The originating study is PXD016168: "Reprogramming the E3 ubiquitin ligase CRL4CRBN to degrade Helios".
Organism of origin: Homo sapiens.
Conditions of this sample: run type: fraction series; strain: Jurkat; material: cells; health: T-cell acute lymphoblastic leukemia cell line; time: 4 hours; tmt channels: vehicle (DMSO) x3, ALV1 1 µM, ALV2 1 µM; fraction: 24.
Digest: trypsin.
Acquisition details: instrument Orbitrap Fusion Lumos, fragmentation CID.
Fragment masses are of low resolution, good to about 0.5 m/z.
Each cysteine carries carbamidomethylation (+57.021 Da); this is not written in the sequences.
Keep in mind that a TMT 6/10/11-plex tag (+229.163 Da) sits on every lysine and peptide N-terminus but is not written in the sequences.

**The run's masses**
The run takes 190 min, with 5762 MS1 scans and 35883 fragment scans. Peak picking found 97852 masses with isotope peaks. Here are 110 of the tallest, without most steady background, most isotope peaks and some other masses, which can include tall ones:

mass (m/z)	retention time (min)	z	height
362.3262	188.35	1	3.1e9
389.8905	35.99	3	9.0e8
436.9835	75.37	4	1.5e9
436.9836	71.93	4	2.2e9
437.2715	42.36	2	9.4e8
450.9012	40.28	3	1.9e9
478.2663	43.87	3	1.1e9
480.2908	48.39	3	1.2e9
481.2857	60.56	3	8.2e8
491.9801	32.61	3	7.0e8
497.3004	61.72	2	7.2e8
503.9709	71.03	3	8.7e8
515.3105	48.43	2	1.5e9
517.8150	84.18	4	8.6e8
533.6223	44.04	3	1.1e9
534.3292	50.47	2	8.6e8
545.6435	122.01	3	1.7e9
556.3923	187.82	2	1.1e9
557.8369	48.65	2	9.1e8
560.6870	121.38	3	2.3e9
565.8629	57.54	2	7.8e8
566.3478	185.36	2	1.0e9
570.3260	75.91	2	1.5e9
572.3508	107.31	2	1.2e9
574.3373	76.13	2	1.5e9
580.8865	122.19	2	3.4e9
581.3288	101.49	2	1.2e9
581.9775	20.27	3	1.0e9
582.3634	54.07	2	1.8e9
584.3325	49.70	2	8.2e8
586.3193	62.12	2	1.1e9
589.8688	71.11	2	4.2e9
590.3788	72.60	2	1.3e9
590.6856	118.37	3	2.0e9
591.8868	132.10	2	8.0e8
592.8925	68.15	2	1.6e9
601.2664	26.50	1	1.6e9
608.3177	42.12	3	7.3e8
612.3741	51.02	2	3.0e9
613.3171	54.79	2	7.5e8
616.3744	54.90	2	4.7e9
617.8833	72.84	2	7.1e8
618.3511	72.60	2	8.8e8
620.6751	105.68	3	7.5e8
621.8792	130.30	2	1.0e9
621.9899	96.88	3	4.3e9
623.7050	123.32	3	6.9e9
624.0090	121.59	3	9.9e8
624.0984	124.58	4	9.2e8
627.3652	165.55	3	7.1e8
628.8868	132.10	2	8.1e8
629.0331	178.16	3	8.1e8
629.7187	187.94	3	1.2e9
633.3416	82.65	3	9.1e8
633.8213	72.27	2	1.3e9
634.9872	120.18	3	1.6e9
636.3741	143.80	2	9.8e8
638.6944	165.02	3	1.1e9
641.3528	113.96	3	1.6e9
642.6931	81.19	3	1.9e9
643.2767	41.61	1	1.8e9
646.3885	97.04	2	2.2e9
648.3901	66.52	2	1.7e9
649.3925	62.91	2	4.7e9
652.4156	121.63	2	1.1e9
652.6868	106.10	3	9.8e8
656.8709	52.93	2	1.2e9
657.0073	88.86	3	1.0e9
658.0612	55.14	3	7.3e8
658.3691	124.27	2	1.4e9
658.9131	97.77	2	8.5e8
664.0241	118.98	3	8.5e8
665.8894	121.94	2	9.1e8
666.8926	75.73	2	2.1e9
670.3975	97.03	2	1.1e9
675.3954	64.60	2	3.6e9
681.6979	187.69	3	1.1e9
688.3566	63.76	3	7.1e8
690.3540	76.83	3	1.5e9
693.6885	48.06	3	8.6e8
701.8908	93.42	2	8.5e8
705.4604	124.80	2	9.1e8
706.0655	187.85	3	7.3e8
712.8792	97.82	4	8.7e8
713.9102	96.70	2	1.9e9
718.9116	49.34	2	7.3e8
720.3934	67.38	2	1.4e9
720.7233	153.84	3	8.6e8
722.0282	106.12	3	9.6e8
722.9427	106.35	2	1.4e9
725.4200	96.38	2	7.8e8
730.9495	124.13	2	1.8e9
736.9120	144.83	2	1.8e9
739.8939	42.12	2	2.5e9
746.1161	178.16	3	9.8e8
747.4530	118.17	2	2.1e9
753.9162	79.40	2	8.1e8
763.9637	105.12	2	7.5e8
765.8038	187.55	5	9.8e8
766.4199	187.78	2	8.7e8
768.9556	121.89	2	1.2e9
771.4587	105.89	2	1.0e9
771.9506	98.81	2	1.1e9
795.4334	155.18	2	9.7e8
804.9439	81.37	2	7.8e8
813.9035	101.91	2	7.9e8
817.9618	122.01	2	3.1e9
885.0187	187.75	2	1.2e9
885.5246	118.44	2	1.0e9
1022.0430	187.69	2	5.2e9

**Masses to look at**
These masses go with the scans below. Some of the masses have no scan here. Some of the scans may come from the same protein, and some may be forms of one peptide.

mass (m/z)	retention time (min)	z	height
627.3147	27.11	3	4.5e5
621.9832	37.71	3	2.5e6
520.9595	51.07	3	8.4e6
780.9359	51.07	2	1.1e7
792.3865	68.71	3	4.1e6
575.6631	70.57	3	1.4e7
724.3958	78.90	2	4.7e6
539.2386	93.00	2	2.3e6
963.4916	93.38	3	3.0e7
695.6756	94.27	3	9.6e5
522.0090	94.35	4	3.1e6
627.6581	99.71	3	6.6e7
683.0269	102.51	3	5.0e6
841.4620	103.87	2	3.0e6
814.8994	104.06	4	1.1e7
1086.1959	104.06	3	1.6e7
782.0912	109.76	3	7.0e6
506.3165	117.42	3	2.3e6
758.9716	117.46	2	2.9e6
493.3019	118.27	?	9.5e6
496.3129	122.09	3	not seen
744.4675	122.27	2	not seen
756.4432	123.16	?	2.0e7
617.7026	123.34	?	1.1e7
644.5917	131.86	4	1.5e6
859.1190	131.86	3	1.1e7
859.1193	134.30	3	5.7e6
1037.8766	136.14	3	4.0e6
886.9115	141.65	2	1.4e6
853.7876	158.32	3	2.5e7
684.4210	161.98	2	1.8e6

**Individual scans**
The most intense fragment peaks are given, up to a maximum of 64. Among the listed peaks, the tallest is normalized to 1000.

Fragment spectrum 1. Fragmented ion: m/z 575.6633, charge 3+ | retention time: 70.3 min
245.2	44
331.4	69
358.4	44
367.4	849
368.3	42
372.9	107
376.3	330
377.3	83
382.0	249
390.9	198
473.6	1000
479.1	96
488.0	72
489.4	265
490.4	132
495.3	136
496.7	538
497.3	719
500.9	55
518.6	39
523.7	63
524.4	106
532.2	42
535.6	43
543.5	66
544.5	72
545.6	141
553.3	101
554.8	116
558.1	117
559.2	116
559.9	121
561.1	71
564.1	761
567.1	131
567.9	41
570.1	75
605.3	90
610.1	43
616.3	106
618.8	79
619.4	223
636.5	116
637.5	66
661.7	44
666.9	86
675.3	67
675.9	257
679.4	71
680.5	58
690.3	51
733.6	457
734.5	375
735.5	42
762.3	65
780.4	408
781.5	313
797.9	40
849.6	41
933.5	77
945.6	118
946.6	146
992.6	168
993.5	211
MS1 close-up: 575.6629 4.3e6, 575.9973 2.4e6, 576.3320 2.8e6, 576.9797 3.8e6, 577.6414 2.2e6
Peak assignments: 376.3 (y1); 489.4 (y2); 245.2 (y2++); 636.5 (y3); 733.6 (y4); 945.6 (y6); 473.6 (y6++); 523.7 (y7++); 616.3 (y9++); 495.3 (b2); 679.4 (b4); 780.4 (b5); 390.9 (b5++); 992.6 (b7); 496.7 (b7++); 545.6 (b8++); 618.8 (b9++); 382.0 (b5-H2O++); 367.4 (y4++ or b1); 377.3 (y1 M+1)
Ranking: {"HQPSTPDPFLK": "99%"}

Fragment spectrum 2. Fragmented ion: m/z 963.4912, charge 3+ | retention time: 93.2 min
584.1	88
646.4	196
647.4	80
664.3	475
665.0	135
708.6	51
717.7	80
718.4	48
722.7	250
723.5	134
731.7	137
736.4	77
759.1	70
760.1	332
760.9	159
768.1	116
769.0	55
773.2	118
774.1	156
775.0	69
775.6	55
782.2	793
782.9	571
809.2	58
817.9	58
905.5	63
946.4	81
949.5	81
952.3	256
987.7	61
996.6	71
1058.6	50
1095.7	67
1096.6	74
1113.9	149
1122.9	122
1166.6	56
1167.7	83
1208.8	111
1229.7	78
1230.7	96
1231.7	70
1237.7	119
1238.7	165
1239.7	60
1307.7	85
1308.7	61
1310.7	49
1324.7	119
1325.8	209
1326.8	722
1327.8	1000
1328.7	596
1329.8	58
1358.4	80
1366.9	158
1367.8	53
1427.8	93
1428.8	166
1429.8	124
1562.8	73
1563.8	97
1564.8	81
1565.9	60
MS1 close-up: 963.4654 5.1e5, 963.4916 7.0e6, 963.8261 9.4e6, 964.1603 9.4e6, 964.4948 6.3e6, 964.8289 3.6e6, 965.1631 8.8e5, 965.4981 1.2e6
Peak assignments: 646.4 (y6); 905.5 (y9); 1229.7 (y12); 1326.8 (y13); 664.3 (y13++); 1427.8 (y14); 782.9 (y15++); 736.4 (b6); 996.6 (b8); 1095.7 (b9); 1166.6 (b10); 1237.7 (b11); 1324.7 (b12); 731.7 (b13++); 1562.8 (b14); 782.2 (b14++); 774.1 (y15-H2O++); 722.7 (b13-H2O++); 773.2 (b14-H2O++); 647.4 (y6 M+1)
Ranking: {"GSTSSSPYVAASHTPPINGSDSILGTR": "90%"}

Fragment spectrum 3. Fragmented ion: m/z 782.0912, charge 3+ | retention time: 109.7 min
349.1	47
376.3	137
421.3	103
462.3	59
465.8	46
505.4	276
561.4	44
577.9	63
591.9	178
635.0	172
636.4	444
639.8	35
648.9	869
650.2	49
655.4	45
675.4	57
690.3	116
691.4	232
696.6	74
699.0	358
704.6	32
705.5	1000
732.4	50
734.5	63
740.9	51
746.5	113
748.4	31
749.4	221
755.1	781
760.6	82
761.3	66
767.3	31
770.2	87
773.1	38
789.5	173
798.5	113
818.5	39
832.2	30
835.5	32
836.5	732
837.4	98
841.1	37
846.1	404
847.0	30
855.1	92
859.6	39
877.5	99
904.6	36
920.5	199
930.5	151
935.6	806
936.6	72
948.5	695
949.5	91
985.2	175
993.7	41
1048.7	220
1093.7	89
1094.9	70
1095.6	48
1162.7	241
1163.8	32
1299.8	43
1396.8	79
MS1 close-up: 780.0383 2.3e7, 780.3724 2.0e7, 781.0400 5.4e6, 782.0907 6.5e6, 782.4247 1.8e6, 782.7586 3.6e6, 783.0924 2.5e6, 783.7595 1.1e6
Peak assignments: 376.3 (y1); 505.4 (y2); 636.4 (y3); 749.4 (y4); 836.5 (y5); 935.6 (y6); 1048.7 (y7); 1162.7 (y8); 1299.8 (y9); 1396.8 (y10); 699.0 (y10++); 734.5 (y11++); 835.5 (y13++); 993.7 (y16++); 675.4 (b4); 877.5 (b6); 948.5 (b7); 591.9 (b9++); 648.9 (b10++); 705.5 (b11++); 755.1 (b12++); 798.5 (b13++); 855.1 (b14++); 985.2 (b16++); 732.4 (y4-NH3); 818.5 (y5-H2O); 930.5 (b7-H2O); 639.8 (b10-H2O++); 696.6 (b11-H2O++); 789.5 (b13-H2O++); 846.1 (b14-H2O++); 748.4 (a5); 920.5 (b15++ or a7); 837.4 (y5 M+1); 936.6 (y6 M+1); 949.5 (b7 M+1); 1163.8 (y8 M+1)
Ranking: {"ESTQTTAPHNIVSLMEK": "99%"}

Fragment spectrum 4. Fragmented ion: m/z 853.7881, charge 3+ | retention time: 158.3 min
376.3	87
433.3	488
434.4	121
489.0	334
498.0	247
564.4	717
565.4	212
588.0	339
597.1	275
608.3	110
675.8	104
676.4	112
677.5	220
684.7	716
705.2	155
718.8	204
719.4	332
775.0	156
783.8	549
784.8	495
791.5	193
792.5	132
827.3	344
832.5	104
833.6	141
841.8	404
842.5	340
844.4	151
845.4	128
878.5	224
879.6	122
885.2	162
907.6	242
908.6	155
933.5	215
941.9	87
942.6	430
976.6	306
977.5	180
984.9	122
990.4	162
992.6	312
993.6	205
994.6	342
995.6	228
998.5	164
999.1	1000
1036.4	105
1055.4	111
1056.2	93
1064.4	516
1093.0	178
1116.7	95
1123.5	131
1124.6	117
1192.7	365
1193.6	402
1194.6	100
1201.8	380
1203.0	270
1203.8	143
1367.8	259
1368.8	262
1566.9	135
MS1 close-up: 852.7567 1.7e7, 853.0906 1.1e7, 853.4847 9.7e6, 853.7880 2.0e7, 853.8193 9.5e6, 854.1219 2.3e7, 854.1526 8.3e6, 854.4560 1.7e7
Peak assignments: 376.3 (y1); 433.3 (y2); 564.4 (y3); 677.5 (y4); 791.5 (y5); 878.5 (y6); 992.6 (y7); 1123.5 (y8); 1367.8 (y10); 684.7 (y10++); 783.8 (y12++); 827.3 (y13++); 608.3 (b4); 907.6 (b7); 994.6 (b8); 498.0 (b8++); 1192.7 (b10); 597.1 (b10++); 841.8 (b14++); 885.2 (b15++); 941.9 (b16++); 998.5 (b17++); 1064.4 (b18++); 1093.0 (b19++); 588.0 (b10-H2O++); 832.5 (b14-H2O++); 976.6 (y16++ or b8-H2O); 434.4 (y2 M+1); 565.4 (y3 M+1); 908.6 (b7 M+1); 993.6 (y7 M+1); 995.6 (b8 M+1); 1124.6 (y8 M+1); 1368.8 (y10 M+1)
Ranking: {"LGAHEGLSPTPFMNSNLMGK": "99%"}

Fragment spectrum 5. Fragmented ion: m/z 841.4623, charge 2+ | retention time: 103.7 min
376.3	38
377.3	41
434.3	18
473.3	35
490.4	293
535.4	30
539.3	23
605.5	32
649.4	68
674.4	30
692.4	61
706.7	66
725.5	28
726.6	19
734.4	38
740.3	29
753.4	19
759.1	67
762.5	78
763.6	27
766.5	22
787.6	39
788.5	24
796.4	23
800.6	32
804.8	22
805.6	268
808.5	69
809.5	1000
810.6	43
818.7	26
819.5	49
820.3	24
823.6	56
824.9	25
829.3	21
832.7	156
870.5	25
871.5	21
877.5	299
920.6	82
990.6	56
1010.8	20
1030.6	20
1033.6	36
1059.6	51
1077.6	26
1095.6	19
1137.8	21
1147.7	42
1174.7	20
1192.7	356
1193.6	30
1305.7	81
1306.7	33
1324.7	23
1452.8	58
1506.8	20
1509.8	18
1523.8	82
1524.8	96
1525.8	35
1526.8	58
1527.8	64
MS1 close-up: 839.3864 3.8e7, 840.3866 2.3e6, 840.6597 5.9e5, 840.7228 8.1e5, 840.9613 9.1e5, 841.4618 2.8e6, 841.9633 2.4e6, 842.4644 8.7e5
Peak assignments: 376.3 (y1); 490.4 (y2); 605.5 (y3); 692.4 (y4); 805.6 (y5); 920.6 (y6); 1033.6 (y7); 1147.7 (y8); 1305.7 (y10); 377.3 (b1); 434.3 (b2); 535.4 (b3); 649.4 (b4); 762.5 (b5); 877.5 (b6); 990.6 (b7); 1077.6 (b8); 1192.7 (b9); 1306.7 (b10); 473.3 (y2-NH3); 674.4 (y4-H2O); 787.6 (y5-H2O); 1059.6 (b8-H2O); 1174.7 (b9-H2O); 832.7 (prec-H2O++); 763.6 (b5 M+1); 1193.6 (b9 M+1)
Ranking: {"FGTNIDLSDNK": "99%"}

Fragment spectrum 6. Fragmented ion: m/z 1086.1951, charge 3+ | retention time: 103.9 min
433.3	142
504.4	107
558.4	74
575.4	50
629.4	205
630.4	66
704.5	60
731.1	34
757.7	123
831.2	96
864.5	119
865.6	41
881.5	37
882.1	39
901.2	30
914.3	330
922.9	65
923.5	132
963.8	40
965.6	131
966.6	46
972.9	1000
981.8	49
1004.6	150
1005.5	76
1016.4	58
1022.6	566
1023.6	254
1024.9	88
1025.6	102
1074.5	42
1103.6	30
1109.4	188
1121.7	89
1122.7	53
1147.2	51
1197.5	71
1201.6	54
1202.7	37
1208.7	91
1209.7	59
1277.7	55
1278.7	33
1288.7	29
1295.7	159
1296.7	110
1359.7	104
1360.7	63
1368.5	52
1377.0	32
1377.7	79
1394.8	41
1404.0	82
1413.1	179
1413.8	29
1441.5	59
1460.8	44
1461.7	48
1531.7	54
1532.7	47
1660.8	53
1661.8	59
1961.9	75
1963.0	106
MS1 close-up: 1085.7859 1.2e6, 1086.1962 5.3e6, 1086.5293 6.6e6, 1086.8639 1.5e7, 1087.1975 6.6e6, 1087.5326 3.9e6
Peak assignments: 433.3 (y2); 504.4 (y3); 575.4 (y4); 704.5 (y5); 864.5 (y6); 965.6 (y7); 1022.6 (y8); 1121.7 (y9); 1208.7 (y10); 1295.7 (y11); 1394.8 (y12); 629.4 (b5); 1201.6 (b10); 1288.7 (b11); 1359.7 (b12); 1460.8 (b13); 1531.7 (b14); 1660.8 (b15); 831.2 (b15++); 881.5 (b16++); 1961.9 (b18); 1024.9 (b19++); 1413.1 (b27++); 1004.6 (y8-H2O); 1103.6 (y9-H2O); 1277.7 (y11-H2O); 757.7 (b14-H2O++); 922.9 (b17-H2O++); 972.9 (b18-H2O++); 1109.4 (b21-H2O++); 630.4 (b5 M+1); 865.6 (y6 M+1); 966.6 (y7 M+1); 1023.6 (y8 M+1); 1122.7 (y9 M+1); 1202.7 (b10 M+1); 1209.7 (y10 M+1); 1296.7 (y11 M+1); 1360.7 (b12 M+1); 1532.7 (b14 M+1); 1661.8 (b15 M+1); 1963.0 (b18 M+1)
Ranking: {"SAGLAPDCEASATAETTVSSVGTCEAAGK": "99%"}

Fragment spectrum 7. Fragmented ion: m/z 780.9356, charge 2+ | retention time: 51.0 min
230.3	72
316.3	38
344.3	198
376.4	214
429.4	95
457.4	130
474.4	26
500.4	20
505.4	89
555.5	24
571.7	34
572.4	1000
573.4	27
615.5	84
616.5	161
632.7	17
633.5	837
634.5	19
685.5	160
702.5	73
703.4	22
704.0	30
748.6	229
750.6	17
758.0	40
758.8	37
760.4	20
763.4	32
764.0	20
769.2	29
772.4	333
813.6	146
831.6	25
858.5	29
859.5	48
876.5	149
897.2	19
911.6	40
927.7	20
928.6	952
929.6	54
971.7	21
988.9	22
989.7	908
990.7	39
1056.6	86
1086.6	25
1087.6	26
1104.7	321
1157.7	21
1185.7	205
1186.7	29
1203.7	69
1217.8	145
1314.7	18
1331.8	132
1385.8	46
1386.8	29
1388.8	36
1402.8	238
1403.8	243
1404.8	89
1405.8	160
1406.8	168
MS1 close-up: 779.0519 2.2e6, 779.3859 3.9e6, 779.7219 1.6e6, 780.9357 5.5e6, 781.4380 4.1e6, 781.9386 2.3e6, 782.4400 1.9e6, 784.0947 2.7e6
Peak assignments: 376.4 (y1); 505.4 (y2); 633.5 (y3); 748.6 (y4); 876.5 (y5); 989.7 (y6); 1104.7 (y7); 1217.8 (y8); 344.3 (b1); 457.4 (b2); 572.4 (b3); 685.5 (b4); 813.6 (b5); 928.6 (b6); 1056.6 (b7); 1185.7 (b8); 615.5 (y3-H2O); 616.5 (y3-NH3); 858.5 (y5-H2O); 859.5 (y5-NH3); 971.7 (y6-H2O); 1086.6 (y7-H2O); 1087.6 (y7-NH3); 555.5 (b3-NH3); 911.6 (b6-NH3); 316.3 (a1); 429.4 (a2); 1157.7 (a8); 772.4 (prec-H2O++); 573.4 (b3 M+1); 634.5 (y3 M+1); 929.6 (b6 M+1); 990.7 (y6 M+1); 1186.7 (b8 M+1)
Ranking: {"NIDLQDQEK": "99%"}

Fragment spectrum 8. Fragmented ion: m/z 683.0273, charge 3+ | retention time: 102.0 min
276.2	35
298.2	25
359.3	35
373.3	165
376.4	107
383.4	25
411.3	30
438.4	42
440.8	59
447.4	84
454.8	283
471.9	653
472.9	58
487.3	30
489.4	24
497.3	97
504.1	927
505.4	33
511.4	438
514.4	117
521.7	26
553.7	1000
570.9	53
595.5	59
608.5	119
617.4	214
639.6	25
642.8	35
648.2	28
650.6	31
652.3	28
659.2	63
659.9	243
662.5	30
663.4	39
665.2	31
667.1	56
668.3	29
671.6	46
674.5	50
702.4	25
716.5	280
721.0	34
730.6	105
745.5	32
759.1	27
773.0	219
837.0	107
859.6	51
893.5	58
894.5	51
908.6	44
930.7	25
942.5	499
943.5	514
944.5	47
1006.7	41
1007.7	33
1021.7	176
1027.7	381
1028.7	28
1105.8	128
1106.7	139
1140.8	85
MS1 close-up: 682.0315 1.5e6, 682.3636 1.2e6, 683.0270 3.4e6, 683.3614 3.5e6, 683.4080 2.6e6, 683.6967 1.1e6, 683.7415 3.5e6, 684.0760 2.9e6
Peak assignments: 276.2 (y2); 942.5 (y8); 471.9 (y8++); 721.0 (y13++); 893.5 (b6); 447.4 (b6++); 1006.7 (b7); 504.1 (b7++); 1105.8 (b8); 553.7 (b8++); 373.3 (y3-H2O); 1007.7 (b7 M+1)
Ranking: {"YLTASQLVPPDNQDTR": "45%"}

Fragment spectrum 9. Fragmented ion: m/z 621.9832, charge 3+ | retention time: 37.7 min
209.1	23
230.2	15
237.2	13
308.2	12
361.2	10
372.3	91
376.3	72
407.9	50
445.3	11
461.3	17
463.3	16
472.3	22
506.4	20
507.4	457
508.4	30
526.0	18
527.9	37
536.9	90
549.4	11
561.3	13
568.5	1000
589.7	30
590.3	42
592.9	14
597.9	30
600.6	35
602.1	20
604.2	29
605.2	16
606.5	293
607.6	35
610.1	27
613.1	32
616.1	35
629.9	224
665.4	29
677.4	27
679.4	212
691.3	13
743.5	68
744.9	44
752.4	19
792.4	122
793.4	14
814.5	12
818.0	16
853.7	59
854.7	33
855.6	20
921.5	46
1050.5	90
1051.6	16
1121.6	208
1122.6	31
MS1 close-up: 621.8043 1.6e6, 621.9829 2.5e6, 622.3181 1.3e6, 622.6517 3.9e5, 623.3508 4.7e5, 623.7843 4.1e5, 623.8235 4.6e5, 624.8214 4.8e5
Peak assignments: 376.3 (y1); 507.4 (y2); 606.5 (y3); 743.5 (y4); 372.3 (y4++); 407.9 (y5++); 472.3 (y6++); 536.9 (y7++); 361.2 (b1); 677.4 (b4); 792.4 (b5); 921.5 (b6); 1050.5 (b7); 1121.6 (b8); 629.9 (b9++); 679.4 (b10++); 744.9 (b11++); 527.9 (y7-H2O++); 616.1 (prec-H2O+++); 508.4 (y2 M+1); 607.6 (y3 M+1); 793.4 (b5 M+1); 1051.6 (b7 M+1); 1122.6 (b8 M+1)
Ranking: {"MTSQDEEAHVMK": "99%"}

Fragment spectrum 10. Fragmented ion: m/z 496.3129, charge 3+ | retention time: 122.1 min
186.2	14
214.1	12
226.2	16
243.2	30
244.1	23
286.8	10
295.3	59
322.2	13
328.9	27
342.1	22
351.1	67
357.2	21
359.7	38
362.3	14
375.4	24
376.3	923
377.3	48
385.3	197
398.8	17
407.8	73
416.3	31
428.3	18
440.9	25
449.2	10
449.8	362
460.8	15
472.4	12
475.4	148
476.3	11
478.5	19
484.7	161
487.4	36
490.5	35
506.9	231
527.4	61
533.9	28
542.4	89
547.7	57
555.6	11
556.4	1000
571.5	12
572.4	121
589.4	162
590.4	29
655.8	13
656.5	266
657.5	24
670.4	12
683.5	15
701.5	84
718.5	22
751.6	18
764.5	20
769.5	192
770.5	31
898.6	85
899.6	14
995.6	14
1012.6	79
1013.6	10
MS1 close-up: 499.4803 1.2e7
Peak assignments: 376.3 (y1); 475.4 (y2); 589.4 (y3); 295.3 (y3++); 718.5 (y4); 359.7 (y4++); 416.3 (y5++); 527.4 (b3); 656.5 (b4); 328.9 (b4++); 769.5 (b5); 385.3 (b5++); 898.6 (b6); 449.8 (b6++); 1012.6 (b7); 506.9 (b7++); 556.4 (b8++); 572.4 (y3-NH3); 701.5 (y4-NH3); 440.9 (b6-H2O++); 377.3 (y1 M+1); 476.3 (y2 M+1); 590.4 (y3 M+1); 657.5 (b4 M+1); 770.5 (b5 M+1); 899.6 (b6 M+1); 1013.6 (b7 M+1)
Ranking: {"VVVELENVK": "99%"}

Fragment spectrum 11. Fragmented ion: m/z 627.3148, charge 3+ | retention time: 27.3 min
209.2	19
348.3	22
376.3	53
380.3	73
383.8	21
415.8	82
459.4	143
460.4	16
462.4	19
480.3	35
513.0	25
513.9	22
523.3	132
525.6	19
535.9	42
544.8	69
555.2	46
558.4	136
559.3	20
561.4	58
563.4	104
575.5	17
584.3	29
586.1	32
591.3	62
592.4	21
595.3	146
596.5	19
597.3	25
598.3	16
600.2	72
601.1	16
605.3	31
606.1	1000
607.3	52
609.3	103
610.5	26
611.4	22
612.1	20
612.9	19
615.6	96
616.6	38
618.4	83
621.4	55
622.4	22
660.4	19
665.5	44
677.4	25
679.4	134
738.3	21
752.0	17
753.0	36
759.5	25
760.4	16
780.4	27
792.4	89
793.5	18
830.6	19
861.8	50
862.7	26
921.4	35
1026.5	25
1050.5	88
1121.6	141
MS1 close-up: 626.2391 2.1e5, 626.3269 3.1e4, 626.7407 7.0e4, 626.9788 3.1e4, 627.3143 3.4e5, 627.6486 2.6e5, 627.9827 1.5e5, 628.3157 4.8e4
Compared with scan 9, the neutral mass is about 15.99 Da heavier. Recurring here: that scan's b4, b5, b6, b7, b8, b10++ and y1. Moved by the same mass, divided by the ion's charge: that scan's b11++ to 753.0, y2 to 523.3, y4 to 759.5, y4++ to 380.3, y5++ to 415.8.
Peak assignments: 376.3 (y1); 523.3 (y2); 759.5 (y4); 380.3 (y4++); 415.8 (y5++); 480.3 (y6++); 544.8 (y7++); 677.4 (b4); 792.4 (b5); 921.4 (b6); 1050.5 (b7); 1121.6 (b8); 561.4 (b8++); 679.4 (b10++); 753.0 (b11++); 793.5 (b5 M+1)
Ranking: {"MTSQDEEAHVM[Oxidation]K": "99%"}

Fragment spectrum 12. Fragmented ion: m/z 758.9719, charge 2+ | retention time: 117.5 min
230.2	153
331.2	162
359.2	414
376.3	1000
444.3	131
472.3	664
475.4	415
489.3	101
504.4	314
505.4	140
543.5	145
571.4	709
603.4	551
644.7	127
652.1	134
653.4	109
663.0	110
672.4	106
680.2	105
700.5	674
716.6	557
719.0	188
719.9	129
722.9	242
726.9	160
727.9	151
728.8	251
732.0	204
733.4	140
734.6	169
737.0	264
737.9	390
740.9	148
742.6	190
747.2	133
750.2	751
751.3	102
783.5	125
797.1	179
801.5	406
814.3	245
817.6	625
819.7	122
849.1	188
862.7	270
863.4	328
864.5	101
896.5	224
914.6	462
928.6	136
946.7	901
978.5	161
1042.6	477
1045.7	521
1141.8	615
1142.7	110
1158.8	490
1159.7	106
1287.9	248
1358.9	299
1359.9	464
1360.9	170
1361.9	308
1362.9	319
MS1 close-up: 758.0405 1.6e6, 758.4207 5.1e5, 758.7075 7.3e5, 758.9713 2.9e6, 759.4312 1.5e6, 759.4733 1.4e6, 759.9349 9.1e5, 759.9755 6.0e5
Peak assignments: 376.3 (y1); 475.4 (y2); 603.4 (y3); 716.6 (y4); 817.6 (y5); 946.7 (y6); 1045.7 (y7); 1158.8 (y8); 359.2 (b1); 472.3 (b2); 571.4 (b3); 700.5 (b4); 801.5 (b5); 914.6 (b6); 1042.6 (b7); 1141.8 (b8); 928.6 (y6-H2O); 783.5 (b5-H2O); 331.2 (a1); 444.3 (a2); 543.5 (a3); 672.4 (a4); 750.2 (prec-H2O++); 1142.7 (b8 M+1); 1159.7 (y8 M+1)
Ranking: {"ELVETLQVK": "99%"}

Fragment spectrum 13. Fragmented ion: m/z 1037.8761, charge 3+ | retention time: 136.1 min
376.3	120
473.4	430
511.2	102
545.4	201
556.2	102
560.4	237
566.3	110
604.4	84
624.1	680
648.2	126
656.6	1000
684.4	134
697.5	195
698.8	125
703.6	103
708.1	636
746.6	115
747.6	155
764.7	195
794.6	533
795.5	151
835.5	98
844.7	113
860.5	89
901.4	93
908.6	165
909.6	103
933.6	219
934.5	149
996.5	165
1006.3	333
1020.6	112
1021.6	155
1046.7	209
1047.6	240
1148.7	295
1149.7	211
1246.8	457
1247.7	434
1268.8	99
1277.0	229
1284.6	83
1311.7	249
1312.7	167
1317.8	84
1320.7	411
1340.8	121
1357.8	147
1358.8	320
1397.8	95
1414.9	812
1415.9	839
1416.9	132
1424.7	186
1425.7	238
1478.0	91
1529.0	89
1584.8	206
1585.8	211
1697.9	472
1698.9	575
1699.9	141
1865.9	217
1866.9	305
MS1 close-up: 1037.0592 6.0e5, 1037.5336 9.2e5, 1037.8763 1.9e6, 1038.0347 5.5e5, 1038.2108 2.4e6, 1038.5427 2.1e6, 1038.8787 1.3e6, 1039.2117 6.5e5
Peak assignments: 376.3 (y1); 473.4 (y2); 560.4 (y3); 697.5 (y4); 794.6 (y5); 908.6 (y6); 1021.6 (y7); 1246.8 (y9); 624.1 (y9++); 1317.8 (y10); 1414.9 (y11); 708.1 (y11++); 764.7 (y12++); 844.7 (y13++); 901.4 (y14++); 1046.7 (y16++); 1284.6 (y21++); 1340.8 (y22++); 545.4 (b3); 746.6 (b5); 860.5 (b7); 1020.6 (b8); 1148.7 (b9); 656.6 (b10++); 1424.7 (b11); 1584.8 (b12); 1697.9 (b13); 1865.9 (b15); 933.6 (b15++); 1277.0 (b21++); 1397.8 (y11-NH3); 795.5 (y5 M+1); 909.6 (y6 M+1); 1247.7 (y9 M+1); 1415.9 (y11 M+1); 1585.8 (b12 M+1); 1698.9 (b13 M+1); 1866.9 (b15 M+1)
Ranking: {"TTLSNGGCQYLCLPAPQINPHSPK": "99%"}

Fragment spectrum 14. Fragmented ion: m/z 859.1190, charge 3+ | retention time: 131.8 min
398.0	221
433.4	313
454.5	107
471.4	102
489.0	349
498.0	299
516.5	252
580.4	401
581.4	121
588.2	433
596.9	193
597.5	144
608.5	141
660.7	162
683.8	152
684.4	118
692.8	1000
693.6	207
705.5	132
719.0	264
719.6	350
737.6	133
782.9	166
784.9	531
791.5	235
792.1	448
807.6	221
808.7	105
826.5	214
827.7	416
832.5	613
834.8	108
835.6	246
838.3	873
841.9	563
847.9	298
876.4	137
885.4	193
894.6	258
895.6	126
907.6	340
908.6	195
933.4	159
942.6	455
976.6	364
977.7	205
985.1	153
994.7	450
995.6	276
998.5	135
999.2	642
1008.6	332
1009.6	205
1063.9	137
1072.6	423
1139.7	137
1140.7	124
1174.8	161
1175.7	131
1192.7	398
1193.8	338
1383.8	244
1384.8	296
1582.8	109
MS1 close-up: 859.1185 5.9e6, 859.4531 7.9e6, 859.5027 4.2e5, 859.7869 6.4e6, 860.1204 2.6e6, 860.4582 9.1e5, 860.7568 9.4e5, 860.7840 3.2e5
Relative to scan 4, the neutral mass is about 15.99 Da heavier. The peaks in common include that scan's b8, b8++, b10, b10++, b14++, b15++, b17++ and y2. Moved by the same mass: scan 4's y3 to 580.4, y5 to 807.6, y6 to 894.6, y7 to 1008.6, y8 to 1139.7.
Peak assignments: 433.4 (y2); 580.4 (y3); 807.6 (y5); 894.6 (y6); 1008.6 (y7); 1139.7 (y8); 1383.8 (y10); 692.8 (y10++); 791.5 (y12++); 471.4 (b3); 608.5 (b4); 737.6 (b5); 398.0 (b6++); 907.6 (b7); 454.5 (b7++); 994.7 (b8); 498.0 (b8++); 1192.7 (b10); 596.9 (b10++); 719.0 (b12++); 784.9 (b13++); 841.9 (b14++); 885.4 (b15++); 998.5 (b17++); 976.6 (b8-H2O); 1174.8 (b10-H2O); 832.5 (b14-H2O++); 581.4 (y3 M+1); 808.7 (y5 M+1); 895.6 (y6 M+1); 908.6 (b7 M+1); 977.7 (b8-H2O M+1); 995.6 (b8 M+1); 1009.6 (y7 M+1); 1140.7 (y8 M+1); 1175.7 (b10-H2O M+1); 1193.8 (b10 M+1)
Ranking: {"LGAHEGLSPTPFMNSNLM[Oxidation]GK": "99%"}

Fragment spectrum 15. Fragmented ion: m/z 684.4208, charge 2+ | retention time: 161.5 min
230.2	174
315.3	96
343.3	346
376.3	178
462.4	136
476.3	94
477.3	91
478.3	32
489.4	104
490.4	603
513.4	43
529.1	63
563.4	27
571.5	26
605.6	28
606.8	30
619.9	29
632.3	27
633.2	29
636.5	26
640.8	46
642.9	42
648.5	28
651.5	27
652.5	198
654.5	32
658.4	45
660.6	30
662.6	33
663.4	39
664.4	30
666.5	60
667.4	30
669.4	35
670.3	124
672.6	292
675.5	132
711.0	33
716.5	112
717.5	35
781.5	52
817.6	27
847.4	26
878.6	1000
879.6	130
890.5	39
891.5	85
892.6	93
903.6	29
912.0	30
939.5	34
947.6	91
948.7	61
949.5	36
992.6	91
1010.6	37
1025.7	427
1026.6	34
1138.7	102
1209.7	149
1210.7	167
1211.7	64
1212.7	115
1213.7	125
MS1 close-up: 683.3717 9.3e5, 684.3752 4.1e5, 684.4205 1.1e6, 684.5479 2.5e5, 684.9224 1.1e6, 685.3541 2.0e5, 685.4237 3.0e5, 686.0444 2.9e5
Peak assignments: 376.3 (y1); 489.4 (y2); 652.5 (y3); 781.5 (y4); 878.6 (y5); 1025.7 (y6); 513.4 (y6++); 343.3 (b1); 490.4 (b2); 716.5 (b4); 879.6 (b5); 992.6 (b6); 315.3 (a1); 462.4 (a2); 675.5 (prec-H2O++); 717.5 (b4 M+1); 1026.6 (y6 M+1)
Ranking: {"LFPEYLK": "99%"}

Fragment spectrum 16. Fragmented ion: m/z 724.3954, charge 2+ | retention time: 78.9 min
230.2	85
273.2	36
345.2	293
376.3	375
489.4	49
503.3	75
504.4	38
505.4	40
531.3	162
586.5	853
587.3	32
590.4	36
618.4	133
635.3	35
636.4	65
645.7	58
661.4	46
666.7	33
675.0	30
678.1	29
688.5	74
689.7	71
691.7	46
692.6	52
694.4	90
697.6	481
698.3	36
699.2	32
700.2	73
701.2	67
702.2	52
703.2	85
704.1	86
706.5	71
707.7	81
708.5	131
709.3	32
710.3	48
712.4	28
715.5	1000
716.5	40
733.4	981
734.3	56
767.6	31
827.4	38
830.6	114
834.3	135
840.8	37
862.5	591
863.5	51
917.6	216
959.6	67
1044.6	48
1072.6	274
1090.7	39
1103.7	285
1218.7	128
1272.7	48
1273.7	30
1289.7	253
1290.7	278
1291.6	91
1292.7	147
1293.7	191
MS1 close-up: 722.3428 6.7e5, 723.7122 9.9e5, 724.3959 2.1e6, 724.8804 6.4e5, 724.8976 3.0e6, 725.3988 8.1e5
Peak assignments: 376.3 (y1); 489.4 (y2); 586.5 (y3); 830.6 (y5); 917.6 (y6); 1103.7 (y7); 345.2 (b1); 531.3 (b2); 618.4 (b3); 733.4 (b4); 862.5 (b5); 959.6 (b6); 1072.6 (b7); 697.6 (y4-H2O); 503.3 (a2); 590.4 (a3); 1044.6 (a7); 734.3 (b4 M+1); 863.5 (b5 M+1)
Ranking: {"DWSDEPIK": "65%", "DWSDEPLK": "35%"}
Mass alone cannot separate the I and L versions.

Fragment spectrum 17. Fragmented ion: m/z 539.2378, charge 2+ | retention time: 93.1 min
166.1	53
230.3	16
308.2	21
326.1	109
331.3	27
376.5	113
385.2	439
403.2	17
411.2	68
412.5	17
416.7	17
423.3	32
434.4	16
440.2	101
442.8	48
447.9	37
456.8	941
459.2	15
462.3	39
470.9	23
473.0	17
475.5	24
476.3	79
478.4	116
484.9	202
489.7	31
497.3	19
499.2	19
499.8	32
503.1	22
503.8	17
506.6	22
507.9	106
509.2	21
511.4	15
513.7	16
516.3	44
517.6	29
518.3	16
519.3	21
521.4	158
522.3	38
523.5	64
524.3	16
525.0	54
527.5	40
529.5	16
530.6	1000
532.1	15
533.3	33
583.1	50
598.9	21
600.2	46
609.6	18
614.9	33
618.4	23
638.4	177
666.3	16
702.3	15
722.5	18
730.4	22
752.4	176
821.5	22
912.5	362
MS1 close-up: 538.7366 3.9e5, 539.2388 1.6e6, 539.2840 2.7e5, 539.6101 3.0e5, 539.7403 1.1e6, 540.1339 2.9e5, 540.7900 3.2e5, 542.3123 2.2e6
Peak assignments: no ion series assigned
Ranking: none found

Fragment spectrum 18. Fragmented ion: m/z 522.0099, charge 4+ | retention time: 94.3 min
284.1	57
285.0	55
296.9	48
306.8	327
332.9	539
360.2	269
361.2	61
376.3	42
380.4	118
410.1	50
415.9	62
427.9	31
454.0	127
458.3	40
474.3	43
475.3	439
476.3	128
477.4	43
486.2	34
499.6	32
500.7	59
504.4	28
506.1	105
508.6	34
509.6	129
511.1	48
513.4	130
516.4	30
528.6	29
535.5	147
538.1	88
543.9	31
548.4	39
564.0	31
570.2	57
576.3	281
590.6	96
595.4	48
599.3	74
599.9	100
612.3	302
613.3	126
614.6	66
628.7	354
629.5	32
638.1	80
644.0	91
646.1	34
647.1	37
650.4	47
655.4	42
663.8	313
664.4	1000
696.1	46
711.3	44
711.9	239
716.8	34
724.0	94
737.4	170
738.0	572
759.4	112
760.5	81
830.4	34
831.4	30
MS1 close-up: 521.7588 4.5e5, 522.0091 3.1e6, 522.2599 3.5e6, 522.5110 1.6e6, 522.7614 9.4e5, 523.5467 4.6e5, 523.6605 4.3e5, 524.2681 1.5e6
Peak assignments: 360.2 (y3); 475.3 (y4); 612.3 (y5); 306.8 (y5++); 759.4 (y6); 830.4 (y7); 415.9 (y7++); 590.6 (y9++); 664.4 (b3); 332.9 (b3++); 454.0 (b5++); 535.5 (b6++); 628.7 (b7++); 663.8 (b8++); 737.4 (b9++); 576.3 (b11+++); 458.3 (y4-NH3); 380.4 (y6++ or b4-H2O++); 361.2 (y3 M+1); 476.3 (y4 M+1); 613.3 (y5 M+1)
Ranking: {"RYDLEYWAFHDGQR": "99%"}

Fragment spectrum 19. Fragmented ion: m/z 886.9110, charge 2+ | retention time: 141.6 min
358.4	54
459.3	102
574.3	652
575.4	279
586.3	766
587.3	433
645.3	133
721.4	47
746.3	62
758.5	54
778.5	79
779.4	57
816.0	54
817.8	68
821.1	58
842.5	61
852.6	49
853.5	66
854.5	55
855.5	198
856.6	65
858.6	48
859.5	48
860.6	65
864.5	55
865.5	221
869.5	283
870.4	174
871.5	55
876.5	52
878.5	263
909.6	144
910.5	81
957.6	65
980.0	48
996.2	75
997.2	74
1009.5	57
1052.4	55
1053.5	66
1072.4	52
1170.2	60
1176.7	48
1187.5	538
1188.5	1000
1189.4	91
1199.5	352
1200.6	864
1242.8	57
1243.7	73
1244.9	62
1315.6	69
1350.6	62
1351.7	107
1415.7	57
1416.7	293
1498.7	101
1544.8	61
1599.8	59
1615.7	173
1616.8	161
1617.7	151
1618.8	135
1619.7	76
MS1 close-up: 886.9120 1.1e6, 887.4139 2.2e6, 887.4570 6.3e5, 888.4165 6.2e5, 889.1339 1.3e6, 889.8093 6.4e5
Peak assignments: 586.3 (y4); 864.5 (y6); 1052.4 (y8); 1199.5 (y9); 1415.7 (y11); 358.4 (b1); 459.3 (b2); 574.3 (b3); 721.4 (b4); 778.5 (b5); 909.6 (b6); 1072.4 (b7); 1187.5 (b8); 1350.6 (b9); 575.4 (b3 M+1); 910.5 (b6 M+1)
Ranking: {"QTDFGMYDYFTR": "99%"}

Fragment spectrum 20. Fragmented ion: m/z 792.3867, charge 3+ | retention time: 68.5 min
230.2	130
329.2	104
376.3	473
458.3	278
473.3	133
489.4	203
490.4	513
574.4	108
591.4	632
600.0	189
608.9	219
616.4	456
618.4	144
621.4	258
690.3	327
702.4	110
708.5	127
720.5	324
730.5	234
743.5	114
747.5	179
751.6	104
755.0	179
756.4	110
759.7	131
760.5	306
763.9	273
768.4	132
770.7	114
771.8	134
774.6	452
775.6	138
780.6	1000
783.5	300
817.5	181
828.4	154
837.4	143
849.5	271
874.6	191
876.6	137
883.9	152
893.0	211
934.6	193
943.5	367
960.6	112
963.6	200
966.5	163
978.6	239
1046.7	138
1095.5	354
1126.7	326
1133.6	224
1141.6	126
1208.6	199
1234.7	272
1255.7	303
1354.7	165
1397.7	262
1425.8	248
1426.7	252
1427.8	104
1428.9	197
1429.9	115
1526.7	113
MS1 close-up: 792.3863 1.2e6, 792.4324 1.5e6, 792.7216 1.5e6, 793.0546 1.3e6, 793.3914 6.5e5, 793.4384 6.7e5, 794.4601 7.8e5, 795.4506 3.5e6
Peak assignments: 376.3 (y1); 490.4 (y2); 591.4 (y3); 720.5 (y4); 849.5 (y5); 978.6 (y6); 1141.6 (y7); 751.6 (y11++); 616.4 (b3); 730.5 (b4); 817.5 (b5); 874.6 (b6); 1046.7 (b8); 1133.6 (b9); 1234.7 (b10); 1397.7 (b11); 1526.7 (b12); 763.9 (b12++); 828.4 (b13++); 893.0 (b14++); 943.5 (b15++); 473.3 (y2-NH3); 574.4 (y3-NH3); 702.4 (y4-H2O); 960.6 (y6-H2O); 608.9 (b10-H2O++); 690.3 (b11-H2O++); 755.0 (b12-H2O++); 883.9 (b14-H2O++); 934.6 (b15-H2O++)
Ranking: {"CLINSGN[Deamidated]GSTYEEETNK": "95%"}

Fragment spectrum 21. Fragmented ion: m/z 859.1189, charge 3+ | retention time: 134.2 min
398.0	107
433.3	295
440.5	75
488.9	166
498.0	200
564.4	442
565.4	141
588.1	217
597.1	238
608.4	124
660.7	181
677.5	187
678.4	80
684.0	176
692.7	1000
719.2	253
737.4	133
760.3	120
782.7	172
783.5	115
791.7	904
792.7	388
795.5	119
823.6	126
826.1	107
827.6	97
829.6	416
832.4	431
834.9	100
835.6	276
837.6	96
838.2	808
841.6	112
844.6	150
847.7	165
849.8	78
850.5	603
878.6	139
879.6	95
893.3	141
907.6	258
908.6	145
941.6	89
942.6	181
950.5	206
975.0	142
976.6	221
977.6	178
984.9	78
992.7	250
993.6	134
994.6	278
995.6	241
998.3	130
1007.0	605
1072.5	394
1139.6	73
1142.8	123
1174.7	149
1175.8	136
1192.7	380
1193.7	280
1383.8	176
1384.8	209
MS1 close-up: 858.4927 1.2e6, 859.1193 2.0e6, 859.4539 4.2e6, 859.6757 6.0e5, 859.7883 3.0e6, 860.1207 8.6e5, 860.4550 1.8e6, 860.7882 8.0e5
Same precursor as scan 14, but 2 min later. A modification may sit on another residue here, which would move the fragments between the two sites. Shared peaks include that scan's b10, b10++, b12++, y2, y8, y10, y10++ and y12++.
Peak assignments: 433.3 (y2); 564.4 (y3); 677.5 (y4); 878.6 (y6); 992.7 (y7); 1139.6 (y8); 1383.8 (y10); 692.7 (y10++); 791.7 (y12++); 834.9 (y13++); 984.9 (y16++); 608.4 (b4); 737.4 (b5); 398.0 (b6++); 907.6 (b7); 994.6 (b8); 498.0 (b8++); 1192.7 (b10); 597.1 (b10++); 719.2 (b12++); 849.8 (b14++); 893.3 (b15++); 1007.0 (b17++); 1072.5 (b18++); 826.1 (y13-H2O++); 976.6 (b8-H2O); 588.1 (b10-H2O++); 565.4 (y3 M+1); 678.4 (y4 M+1); 879.6 (y6 M+1); 908.6 (b7 M+1); 993.6 (y7 M+1); 1193.7 (b10 M+1)
Ranking: {"LGAHEGLSPTPFM[Oxidation]NSNLMGK": "99%"}

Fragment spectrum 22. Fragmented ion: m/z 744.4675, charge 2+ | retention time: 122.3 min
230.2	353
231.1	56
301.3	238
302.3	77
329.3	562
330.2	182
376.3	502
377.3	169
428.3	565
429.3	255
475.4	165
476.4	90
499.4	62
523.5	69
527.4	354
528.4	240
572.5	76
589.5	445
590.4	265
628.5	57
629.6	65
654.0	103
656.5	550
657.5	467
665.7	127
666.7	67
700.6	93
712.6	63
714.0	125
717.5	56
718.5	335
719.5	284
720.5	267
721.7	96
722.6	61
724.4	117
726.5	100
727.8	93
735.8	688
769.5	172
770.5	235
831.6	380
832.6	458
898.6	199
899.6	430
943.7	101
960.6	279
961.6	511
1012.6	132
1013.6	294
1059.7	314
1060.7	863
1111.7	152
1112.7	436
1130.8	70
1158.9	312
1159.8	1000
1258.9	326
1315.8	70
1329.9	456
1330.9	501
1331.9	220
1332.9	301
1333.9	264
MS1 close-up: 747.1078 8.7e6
Peak assignments: 376.3 (y1); 475.4 (y2); 589.5 (y3); 718.5 (y4); 831.6 (y5); 960.6 (y6); 1059.7 (y7); 1158.9 (y8); 329.3 (b1); 428.3 (b2); 527.4 (b3); 656.5 (b4); 769.5 (b5); 898.6 (b6); 1012.6 (b7); 1111.7 (b8); 572.5 (y3-NH3); 943.7 (y6-NH3); 301.3 (a1); 499.4 (a3); 628.5 (a4); 377.3 (y1 M+1)
Ranking: {"VVVELENVK selected as M+1": "99%"}

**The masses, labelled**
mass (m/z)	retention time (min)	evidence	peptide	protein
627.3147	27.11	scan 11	MTSQDEEAHVM[Oxidation]K	CEP135
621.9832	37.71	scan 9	MTSQDEEAHVMK	CEP135
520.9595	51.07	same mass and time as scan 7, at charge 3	NIDLQDQEK	CCDC82
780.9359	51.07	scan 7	NIDLQDQEK	CCDC82
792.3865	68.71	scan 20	CLINSGN[Deamidated]GSTYEEETNK	CCDC82
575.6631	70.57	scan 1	HQPSTPDPFLK	KMT2D
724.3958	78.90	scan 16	DWSDEPIK (I or L uncertain)	LDLR (or a close relative)
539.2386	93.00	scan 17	no label	-
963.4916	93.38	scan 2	GSTSSSPYVAASHTPPINGSDSILGTR	TCF12
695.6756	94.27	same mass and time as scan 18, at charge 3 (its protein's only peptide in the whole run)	RYDLEYWAFHDGQR	TRIM14 (rests on one peptide)
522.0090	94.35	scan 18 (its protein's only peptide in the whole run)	RYDLEYWAFHDGQR	TRIM14 (rests on one peptide)
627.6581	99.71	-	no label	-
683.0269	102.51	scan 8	YLTASQLVPPDNQDTR (only a guess)	PI4KA, if the peptide is right
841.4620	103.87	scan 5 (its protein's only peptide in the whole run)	FGTNIDLSDNK	UTY (or a close relative) (rests on one peptide)
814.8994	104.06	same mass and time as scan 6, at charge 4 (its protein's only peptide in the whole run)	SAGLAPDCEASATAETTVSSVGTCEAAGK	HINT3 (rests on one peptide)
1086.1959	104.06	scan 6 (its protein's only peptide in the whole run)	SAGLAPDCEASATAETTVSSVGTCEAAGK	HINT3 (rests on one peptide)
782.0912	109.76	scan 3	ESTQTTAPHNIVSLMEK	CEP135
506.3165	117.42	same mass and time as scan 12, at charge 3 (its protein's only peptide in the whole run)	ELVETLQVK	SPATA2 (rests on one peptide)
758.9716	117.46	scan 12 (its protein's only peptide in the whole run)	ELVETLQVK	SPATA2 (rests on one peptide)
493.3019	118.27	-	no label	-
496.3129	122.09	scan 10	VVVELENVK	CEP135
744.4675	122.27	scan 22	VVVELENVK selected as M+1	CEP135
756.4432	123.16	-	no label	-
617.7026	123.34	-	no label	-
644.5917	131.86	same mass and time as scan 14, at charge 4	LGAHEGLSPTPFMNSNLM[Oxidation]GK	TCF12
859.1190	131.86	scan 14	LGAHEGLSPTPFMNSNLM[Oxidation]GK	TCF12
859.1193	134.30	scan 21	LGAHEGLSPTPFM[Oxidation]NSNLMGK	TCF12
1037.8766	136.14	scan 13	TTLSNGGCQYLCLPAPQINPHSPK	LDLR
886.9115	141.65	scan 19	QTDFGMYDYFTR	PI4KA (or a close relative)
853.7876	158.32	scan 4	LGAHEGLSPTPFMNSNLMGK	TCF12
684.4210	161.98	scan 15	LFPEYLK	KMT2D

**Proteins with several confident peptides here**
- Scans 1 and 15: 2 peptides of Histone-lysine N-methyltransferase 2D (KMT2D, O14686). These scans cover residues 2236-2246 and 5283-5289 of its 5537 residues.
- Scans 2, 4, 14 and 21: 2 peptides of Transcription factor 12 (TCF12, Q99081). These scans cover residues 91-110 and 300-326 of its 682 residues.
- Scans 3, 9, 10, 11 and 22: 3 peptides of Centrosomal protein of 135 kDa (CEP135, Q66GS9). These scans cover residues 553-569, 715-726 and 1005-1013 of its 1140 residues.
- Scans 7 and 20: 2 peptides of Coiled-coil domain-containing protein 82 (CCDC82, Q8N4S0). These scans cover residues 99-115 and 120-128 of its 544 residues.
- Scans 13 and 16: 2 peptides of Low-density lipoprotein receptor (LDLR, P01130). These scans cover residues 304-311 and 670-693 of its 860 residues. 1 of the peptides could also come from a close relative.